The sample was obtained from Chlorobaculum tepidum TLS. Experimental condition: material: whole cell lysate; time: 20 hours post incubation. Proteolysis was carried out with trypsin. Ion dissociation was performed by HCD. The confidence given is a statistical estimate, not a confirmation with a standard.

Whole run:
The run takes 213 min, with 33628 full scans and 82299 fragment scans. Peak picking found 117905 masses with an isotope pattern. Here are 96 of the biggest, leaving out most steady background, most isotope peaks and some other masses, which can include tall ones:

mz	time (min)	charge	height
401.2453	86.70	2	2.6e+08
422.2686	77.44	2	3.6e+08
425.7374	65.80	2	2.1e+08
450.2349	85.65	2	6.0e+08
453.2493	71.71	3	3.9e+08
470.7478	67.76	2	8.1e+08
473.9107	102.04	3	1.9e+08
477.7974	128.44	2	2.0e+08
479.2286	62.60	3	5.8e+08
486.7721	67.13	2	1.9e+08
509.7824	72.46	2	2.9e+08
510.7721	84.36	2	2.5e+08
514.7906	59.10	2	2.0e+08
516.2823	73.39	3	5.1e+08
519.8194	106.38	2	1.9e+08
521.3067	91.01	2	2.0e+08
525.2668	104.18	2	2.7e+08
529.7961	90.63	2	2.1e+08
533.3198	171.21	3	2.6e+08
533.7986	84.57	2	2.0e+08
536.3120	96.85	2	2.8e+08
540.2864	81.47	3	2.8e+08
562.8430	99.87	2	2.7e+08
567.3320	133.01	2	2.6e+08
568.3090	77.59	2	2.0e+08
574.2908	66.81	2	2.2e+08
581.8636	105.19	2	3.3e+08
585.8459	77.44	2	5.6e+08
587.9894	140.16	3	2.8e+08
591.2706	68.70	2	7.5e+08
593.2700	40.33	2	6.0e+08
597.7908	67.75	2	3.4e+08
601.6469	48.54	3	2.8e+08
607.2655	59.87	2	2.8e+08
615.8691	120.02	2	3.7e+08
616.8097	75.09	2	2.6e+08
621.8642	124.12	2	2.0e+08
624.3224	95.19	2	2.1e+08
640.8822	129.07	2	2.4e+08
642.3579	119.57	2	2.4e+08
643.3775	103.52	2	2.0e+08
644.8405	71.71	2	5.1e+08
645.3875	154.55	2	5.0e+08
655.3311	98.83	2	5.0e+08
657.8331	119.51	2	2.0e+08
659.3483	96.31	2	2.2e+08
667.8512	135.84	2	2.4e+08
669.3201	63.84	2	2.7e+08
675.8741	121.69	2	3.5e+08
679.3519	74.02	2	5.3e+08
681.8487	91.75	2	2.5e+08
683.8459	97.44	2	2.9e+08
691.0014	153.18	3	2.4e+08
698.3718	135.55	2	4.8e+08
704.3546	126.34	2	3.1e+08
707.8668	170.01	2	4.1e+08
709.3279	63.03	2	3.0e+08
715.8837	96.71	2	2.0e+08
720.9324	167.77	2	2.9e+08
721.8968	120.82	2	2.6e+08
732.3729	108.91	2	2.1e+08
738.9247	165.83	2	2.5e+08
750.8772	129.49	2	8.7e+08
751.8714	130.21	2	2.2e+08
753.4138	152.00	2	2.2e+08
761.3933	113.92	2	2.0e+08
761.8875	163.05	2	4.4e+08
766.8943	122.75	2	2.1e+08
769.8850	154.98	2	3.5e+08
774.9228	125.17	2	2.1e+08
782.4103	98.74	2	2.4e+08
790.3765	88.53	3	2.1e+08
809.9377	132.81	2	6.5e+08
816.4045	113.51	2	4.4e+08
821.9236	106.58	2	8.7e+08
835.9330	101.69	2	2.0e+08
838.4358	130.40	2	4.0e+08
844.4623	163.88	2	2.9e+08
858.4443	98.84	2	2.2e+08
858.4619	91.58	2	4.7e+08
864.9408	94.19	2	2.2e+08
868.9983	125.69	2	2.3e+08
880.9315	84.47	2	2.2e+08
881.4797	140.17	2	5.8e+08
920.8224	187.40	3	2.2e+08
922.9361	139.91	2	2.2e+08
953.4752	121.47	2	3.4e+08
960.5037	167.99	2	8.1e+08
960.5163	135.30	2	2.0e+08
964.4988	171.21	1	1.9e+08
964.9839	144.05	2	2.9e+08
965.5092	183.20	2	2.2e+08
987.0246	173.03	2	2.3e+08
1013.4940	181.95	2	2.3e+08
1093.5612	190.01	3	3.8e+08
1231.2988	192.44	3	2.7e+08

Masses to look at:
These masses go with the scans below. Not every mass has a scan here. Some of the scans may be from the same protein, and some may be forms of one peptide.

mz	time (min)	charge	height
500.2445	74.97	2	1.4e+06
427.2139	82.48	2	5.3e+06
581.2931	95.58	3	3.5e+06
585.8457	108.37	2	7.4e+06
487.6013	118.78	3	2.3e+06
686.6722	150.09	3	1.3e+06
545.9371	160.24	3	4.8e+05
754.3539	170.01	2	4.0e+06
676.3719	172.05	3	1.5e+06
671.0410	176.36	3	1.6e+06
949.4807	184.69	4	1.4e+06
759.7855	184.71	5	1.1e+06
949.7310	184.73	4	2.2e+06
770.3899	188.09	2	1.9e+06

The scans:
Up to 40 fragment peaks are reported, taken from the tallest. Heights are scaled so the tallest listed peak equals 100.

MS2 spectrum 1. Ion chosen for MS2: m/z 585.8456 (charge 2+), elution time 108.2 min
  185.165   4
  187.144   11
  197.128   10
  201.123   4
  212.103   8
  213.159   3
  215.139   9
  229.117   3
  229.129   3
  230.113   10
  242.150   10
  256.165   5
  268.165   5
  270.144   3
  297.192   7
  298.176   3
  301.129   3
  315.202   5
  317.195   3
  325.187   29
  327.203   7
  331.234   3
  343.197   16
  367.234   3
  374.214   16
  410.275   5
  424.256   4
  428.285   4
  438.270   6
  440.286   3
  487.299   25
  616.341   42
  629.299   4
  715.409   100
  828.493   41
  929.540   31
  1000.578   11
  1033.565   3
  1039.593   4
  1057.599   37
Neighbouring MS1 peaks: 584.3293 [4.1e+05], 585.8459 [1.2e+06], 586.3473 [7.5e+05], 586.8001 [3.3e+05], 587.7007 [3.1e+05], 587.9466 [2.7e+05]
Proposed peptide: IGATIVELGAAR
ID confidence: secure, 99%
Ions assigned:
internal-IV-CO	185.17
internal-TI-CO	187.14
internal-TI-H2O	197.13
internal-VE-CO	201.12
internal-GAT-H2O	212.10
internal-IV	213.16
internal-TI	215.14
internal-VE	229.12
y2-NH3	229.13
internal-GAT	230.11
b3	242.15
a4	315.20
y3	317.20
b4-H2O	325.19
b4	343.20
y4	374.21
b5-H2O	438.27
y5	487.30
y6	616.34
y7	715.41
y8	828.49
y9	929.54
y10	1000.58
y11-H2O	1039.59
y11	1057.60

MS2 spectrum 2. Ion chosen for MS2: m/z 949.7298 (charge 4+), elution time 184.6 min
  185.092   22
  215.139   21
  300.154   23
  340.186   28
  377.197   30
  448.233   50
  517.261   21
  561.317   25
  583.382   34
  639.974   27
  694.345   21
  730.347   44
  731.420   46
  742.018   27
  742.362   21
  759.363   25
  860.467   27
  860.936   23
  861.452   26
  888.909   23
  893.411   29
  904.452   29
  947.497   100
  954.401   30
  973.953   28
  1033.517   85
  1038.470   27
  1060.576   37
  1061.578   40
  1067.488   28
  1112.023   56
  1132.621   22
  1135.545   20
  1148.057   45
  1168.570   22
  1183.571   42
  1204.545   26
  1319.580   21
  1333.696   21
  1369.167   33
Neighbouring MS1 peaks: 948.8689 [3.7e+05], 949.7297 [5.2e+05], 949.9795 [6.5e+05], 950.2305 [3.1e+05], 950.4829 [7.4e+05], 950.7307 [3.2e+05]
Proposed peptide: AKDEDAGTLHHYVGLLSVGGSDAAVEAALSEGLLAAMR as its M+1 isotope
ID confidence: probable, 90%
Ions assigned:
internal-AVE	300.15
y3	377.20
y4	448.23
y5	561.32
y7	731.42
y8	860.47
b16^2	860.94
b17^2	904.45
y9	947.50
b10	1038.47
y10	1060.58
y10+i	1061.58
b22^2	1112.02

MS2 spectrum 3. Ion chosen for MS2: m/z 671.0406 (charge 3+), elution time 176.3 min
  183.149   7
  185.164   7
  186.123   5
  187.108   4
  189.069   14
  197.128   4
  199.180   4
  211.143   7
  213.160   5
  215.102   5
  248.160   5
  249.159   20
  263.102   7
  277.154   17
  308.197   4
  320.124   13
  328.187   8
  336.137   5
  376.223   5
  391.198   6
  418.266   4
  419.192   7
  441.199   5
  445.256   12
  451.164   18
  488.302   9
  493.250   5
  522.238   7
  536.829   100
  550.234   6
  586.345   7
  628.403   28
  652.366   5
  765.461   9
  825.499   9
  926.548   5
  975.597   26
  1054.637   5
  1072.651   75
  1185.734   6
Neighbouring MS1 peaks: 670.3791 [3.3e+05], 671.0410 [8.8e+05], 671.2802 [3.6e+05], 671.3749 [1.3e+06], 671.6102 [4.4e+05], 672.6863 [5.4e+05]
Proposed peptide: MGFDVIYLPPIHPIGLTK
ID confidence: secure, 99%
Ions assigned:
internal-LP-CO	183.15
internal-VI-CO	185.16
internal-DV-CO	187.11
b2	189.07
internal-LP	211.14
internal-VI	213.16
internal-DV	215.10
y2	248.16
internal-IY-CO	249.16
internal-FD	263.10
internal-IY	277.15
internal-LPP	308.20
internal-GFD	320.12
internal-DVI	328.19
b3	336.14
internal-VIY	376.22
y4	418.27
internal-GFDV	419.19
internal-PPIH	445.26
b4	451.16
y9^2	488.30
a5	522.24
y10^2	536.83
b5	550.23
y6	628.40
y7	765.46
y9	975.60
y10-H2O	1054.64
y10	1072.65
y11	1185.73

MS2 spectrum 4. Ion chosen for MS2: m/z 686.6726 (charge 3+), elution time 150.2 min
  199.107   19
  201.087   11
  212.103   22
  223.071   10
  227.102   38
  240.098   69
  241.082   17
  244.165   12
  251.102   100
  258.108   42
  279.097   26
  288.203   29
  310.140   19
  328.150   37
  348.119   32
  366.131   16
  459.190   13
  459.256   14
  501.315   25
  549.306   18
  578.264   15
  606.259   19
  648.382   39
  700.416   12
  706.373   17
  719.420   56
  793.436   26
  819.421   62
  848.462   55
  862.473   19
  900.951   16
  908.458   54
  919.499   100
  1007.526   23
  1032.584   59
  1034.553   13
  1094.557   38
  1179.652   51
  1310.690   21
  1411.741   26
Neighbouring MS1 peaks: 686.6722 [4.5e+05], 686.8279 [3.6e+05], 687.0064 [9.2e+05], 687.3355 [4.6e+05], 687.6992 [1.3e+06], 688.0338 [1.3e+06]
Proposed peptide: EQYPETMFLAEAFTRPK
ID confidence: secure, 99%
Ions assigned:
internal-PE-CO	199.11
internal-AE	201.09
internal-PE	227.10
b2-H2O	240.10
b2-NH3	241.08
y2	244.17
b2	258.11
internal-PET-H2O	310.14
internal-PET	328.15
internal-PETM	459.19
y4	501.32
internal-PETMF	606.26
y5	648.38
y12^2	706.37
y6	719.42
y14^2	819.42
y7	848.46
y15^2	900.95
y8	919.50
y9	1032.58
y10	1179.65
y11	1310.69
y12	1411.74
Probable second peptide in the scan: DYSVDMISAMIK (2+, m/z 686.83): b2 279.10, b3 366.13, y5 549.31, y7 793.44, y8 908.46, y9 1007.53, y10 1094.56

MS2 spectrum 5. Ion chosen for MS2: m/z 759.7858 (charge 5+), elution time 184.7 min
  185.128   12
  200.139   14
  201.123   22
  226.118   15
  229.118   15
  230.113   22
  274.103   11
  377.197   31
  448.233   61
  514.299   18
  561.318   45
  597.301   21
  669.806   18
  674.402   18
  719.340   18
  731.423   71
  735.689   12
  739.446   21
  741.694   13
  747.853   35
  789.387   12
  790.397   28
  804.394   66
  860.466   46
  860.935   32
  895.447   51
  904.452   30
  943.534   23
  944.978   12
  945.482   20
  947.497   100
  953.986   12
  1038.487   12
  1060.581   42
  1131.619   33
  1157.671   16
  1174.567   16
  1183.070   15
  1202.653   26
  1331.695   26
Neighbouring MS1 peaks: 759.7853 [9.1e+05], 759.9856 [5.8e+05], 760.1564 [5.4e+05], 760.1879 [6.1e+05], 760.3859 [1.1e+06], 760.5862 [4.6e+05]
Proposed peptide: AKDEDAGTLHHYVGLLSVGGSDAAVEAALSEGLLAAMR
ID confidence: secure, 99%
Ions assigned:
internal-AL	185.13
b2	200.14
internal-LS	201.12
internal-VE	229.12
internal-AGT	230.11
internal-SDA	274.10
y3	377.20
y4	448.23
y5	561.32
b12^2	669.81
y6	674.40
b13^2	719.34
y7	731.42
b22^3	741.69
b14^2	747.85
b15^2	804.39
y8	860.47
b16^2	860.94
b17-H2O^2	895.45
b17^2	904.45
y20^2	944.98
b18-NH3^2	945.48
y9	947.50
b18^2	953.99
b10	1038.49
y10	1060.58
y11	1131.62
b24-NH3^2	1174.57
b24^2	1183.07
y12	1202.65
y13	1331.70

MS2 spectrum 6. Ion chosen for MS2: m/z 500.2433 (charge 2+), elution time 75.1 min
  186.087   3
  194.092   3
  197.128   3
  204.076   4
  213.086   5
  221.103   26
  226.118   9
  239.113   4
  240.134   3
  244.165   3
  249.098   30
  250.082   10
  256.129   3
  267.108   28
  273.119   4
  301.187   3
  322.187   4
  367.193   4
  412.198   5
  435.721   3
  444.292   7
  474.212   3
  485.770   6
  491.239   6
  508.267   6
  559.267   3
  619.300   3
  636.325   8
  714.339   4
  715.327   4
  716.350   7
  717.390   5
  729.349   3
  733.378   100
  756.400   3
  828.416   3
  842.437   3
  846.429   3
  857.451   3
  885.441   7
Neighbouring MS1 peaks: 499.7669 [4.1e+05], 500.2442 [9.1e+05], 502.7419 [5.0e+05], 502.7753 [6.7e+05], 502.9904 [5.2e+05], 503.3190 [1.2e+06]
Proposed peptide: EHPQWFR
ID confidence: secure, 99%
Ions assigned:
internal-PQ	226.12
a2	239.11
b2-H2O	249.10
b2	267.11
y2	322.19
y5^2	367.19
internal-PQW	412.20
y6^2	435.72
b4-H2O	474.21
prec-H2O^2	491.24
y3	508.27
internal-PQWF	559.27
y4-NH3	619.30
y4	636.33
y5-NH3	716.35
y5	733.38

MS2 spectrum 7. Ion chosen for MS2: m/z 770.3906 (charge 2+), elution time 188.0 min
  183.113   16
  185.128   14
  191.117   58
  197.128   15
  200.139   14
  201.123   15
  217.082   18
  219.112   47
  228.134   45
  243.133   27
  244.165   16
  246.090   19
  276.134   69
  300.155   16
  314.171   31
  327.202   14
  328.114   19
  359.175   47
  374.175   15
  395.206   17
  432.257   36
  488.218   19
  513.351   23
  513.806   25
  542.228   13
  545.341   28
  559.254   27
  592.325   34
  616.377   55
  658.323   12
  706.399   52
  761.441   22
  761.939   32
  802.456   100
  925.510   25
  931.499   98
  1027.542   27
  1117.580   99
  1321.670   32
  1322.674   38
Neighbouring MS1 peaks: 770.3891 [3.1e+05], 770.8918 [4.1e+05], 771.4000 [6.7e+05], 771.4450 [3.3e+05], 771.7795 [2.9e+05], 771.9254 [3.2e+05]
Proposed peptide: AFGFWEWALGSIR
ID confidence: secure, 99%
Ions assigned:
internal-SI-H2O	183.11
internal-AL	185.13
a2	191.12
internal-SI	201.12
b2	219.11
b3	276.13
y4	432.26
y5	545.34
y6	616.38
y7	802.46
y8	931.50
y9	1117.58
y11	1321.67
y11+i	1322.67

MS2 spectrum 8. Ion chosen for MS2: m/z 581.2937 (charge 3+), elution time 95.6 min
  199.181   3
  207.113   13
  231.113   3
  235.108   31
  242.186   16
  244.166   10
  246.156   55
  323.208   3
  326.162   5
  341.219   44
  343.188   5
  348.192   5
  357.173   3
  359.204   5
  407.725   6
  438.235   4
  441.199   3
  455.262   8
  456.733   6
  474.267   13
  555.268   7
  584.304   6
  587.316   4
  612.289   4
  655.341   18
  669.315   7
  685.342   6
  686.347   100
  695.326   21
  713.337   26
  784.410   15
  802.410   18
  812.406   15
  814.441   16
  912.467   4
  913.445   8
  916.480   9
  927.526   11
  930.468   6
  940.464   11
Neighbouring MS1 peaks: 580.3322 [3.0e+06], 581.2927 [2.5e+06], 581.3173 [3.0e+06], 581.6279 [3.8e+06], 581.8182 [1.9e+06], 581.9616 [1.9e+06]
Proposed peptide: WRPDGTVQFAENPPK
ID confidence: secure, 99%
Ions assigned:
y2	244.17
y3-H2O	323.21
b2-NH3	326.16
y3	341.22
b2	343.19
b6^2	357.17
y4-NH3	438.24
y4	455.26
y8-H2O^2	456.73
b4	555.27
y5	584.30
b5	612.29
y6	655.34
a6	685.34
b6-H2O	695.33
b6	713.34
a7	784.41
y7	802.41
b7	812.41
y8-H2O	912.47
y8-NH3	913.45
y8	930.47
b8	940.46

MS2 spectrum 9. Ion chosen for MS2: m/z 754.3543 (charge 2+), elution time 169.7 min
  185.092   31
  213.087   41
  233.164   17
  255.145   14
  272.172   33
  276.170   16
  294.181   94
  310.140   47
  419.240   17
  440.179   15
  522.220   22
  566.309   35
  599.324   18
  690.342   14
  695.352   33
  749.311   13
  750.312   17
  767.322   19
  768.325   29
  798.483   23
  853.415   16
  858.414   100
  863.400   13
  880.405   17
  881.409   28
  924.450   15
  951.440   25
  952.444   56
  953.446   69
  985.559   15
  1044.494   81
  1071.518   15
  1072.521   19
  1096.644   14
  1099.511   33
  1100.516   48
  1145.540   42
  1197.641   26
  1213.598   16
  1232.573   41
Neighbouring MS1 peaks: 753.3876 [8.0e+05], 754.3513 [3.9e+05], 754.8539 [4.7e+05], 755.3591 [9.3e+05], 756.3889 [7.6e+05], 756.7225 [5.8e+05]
Proposed peptide: AGFSTWYEFFPR
ID confidence: secure, 99%
Ions assigned:
y2-NH3	255.15
y2	272.17
y3	419.24
internal-YEF	440.18
y4	566.31
y5	695.35
y6	858.41
y7	1044.49
y8	1145.54
y9	1232.57

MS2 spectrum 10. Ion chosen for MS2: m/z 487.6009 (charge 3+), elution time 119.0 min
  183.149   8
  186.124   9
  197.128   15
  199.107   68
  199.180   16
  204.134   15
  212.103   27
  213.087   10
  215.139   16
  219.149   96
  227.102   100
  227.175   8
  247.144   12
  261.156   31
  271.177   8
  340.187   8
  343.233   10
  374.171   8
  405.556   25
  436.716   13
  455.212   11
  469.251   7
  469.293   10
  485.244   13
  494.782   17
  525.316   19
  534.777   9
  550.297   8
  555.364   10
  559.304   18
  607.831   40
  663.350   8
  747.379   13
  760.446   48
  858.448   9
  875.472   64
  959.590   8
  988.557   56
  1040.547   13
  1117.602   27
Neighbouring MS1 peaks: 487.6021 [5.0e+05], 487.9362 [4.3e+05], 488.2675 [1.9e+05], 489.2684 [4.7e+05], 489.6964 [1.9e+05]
Proposed peptide: VFPEIDGGRFPVK
ID confidence: secure, 99%
Ions assigned:
internal-PV	197.13
internal-PE-CO	199.11
a2	219.15
internal-PE	227.10
b2	247.14
internal-PEI	340.19
y3	343.23
internal-FPE	374.17
y11^3	405.56
internal-PEID	455.21
y9^2	494.78
y10-H2O^2	550.30
y10^2	559.30
y11^2	607.83
y7	760.45
y8-NH3	858.45
y8	875.47
y9	988.56
y10	1117.60

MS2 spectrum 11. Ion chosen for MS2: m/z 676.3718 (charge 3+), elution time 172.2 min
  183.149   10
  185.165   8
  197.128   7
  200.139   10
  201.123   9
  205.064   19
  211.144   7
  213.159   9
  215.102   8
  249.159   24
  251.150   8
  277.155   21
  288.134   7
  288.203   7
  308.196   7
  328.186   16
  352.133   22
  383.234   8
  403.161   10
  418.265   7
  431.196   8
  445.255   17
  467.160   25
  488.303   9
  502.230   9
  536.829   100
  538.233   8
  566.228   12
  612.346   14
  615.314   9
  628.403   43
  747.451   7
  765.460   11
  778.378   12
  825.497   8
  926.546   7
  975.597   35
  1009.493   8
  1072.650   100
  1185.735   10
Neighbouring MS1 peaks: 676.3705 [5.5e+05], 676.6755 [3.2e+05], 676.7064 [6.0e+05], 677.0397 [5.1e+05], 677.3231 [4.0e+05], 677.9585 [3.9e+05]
Compared with scan 3, this peptide measures about 15.99 Da heavier. Shared peaks include scan 3's y4, y6, y7, y9, y9^2, y10, y10^2 and y11. Shifted by that mass: scan 3's b2 to 205.06, b3 to 352.13, b4 to 467.16, b5 to 566.23.
Proposed peptide: M(ox)GFDVIYLPPIHPIGLTK
ID confidence: secure, 99%
Ions assigned:
internal-LP-CO	183.15
internal-VI-CO	185.17
y4-NH3^2	201.12
b2	205.06
internal-LP	211.14
internal-VI	213.16
internal-DV	215.10
internal-IY-CO	249.16
internal-IH	251.15
internal-IY	277.16
b3-CH4SO	288.13
internal-LPP	308.20
internal-DVI	328.19
b3	352.13
y7^2	383.23
b4-CH4SO	403.16
y4	418.27
internal-PPIH	445.26
b4	467.16
y9^2	488.30
b5-CH4SO	502.23
y10^2	536.83
a5	538.23
b5	566.23
b6-CH4SO	615.31
y6	628.40
y7-H2O	747.45
y7	765.46
b7-CH4SO	778.38
y9	975.60
y10	1072.65
y11	1185.74

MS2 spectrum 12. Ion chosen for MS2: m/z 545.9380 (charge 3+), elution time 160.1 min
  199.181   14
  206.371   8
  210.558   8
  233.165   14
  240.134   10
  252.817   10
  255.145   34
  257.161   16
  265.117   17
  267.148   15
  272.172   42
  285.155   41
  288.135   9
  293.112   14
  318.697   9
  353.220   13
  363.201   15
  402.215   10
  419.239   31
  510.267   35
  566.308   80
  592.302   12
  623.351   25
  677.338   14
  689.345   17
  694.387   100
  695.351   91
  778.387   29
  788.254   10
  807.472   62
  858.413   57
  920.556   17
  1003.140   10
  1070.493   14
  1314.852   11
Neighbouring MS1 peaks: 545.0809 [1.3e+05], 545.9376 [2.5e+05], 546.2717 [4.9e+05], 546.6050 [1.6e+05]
Against scan 9, this peptide measures about 128.10 Da heavier. Shared peaks include scan 9's y2, y3, y4, y5 and y6.
Proposed peptide: KAGFSTWYEFFPR
ID confidence: secure, 99%
Ions assigned:
b3-NH3	240.13
y2-NH3	255.15
b3	257.16
internal-YE-CO	265.12
y2	272.17
internal-TW	288.14
internal-YE	293.11
y3-NH3	402.22
y3	419.24
y4	566.31
y5-H2O	677.34
y5	695.35
b7	778.39
y6	858.41
b9	1070.49
Probable second peptide in the scan: GNLLALFTSR (2+, m/z 546.31): b3 285.16, y3 363.20, y4 510.27, y5 623.35, y6 694.39, y7 807.47, y8 920.56

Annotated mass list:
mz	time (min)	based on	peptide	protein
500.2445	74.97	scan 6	EHPQWFR	glgE
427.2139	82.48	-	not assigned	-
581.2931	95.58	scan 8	WRPDGTVQFAENPPK	glgE
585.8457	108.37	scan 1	IGATIVELGAAR	glgE
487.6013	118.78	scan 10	VFPEIDGGRFPVK	glgE
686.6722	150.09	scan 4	EQYPETMFLAEAFTRPK	glgE
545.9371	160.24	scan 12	KAGFSTWYEFFPR	glgE
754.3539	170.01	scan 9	AGFSTWYEFFPR	glgE
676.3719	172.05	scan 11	M(ox)GFDVIYLPPIHPIGLTK	glgE
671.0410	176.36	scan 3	MGFDVIYLPPIHPIGLTK	glgE
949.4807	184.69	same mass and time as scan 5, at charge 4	AKDEDAGTLHHYVGLLSVGGSDAAVEAALSEGLLAAMR	glgE
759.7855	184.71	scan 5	AKDEDAGTLHHYVGLLSVGGSDAAVEAALSEGLLAAMR	glgE
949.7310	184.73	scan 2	AKDEDAGTLHHYVGLLSVGGSDAAVEAALSEGLLAAMR as its M+1 isotope	glgE
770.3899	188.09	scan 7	AFGFWEWALGSIR	glgE

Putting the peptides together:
- Scans 1, 2, 3, 4, 5, 6, 7, 8, 9, 10, 11 and 12: 10 peptides of Alpha-1,4-glucan:maltose-1-phosphate maltosyltransferase (glgE, Q8KAR6). These scans cover residues 28-40, 134-183, 206-218, 243-260, 332-353 and 399-428 of its 670 residues.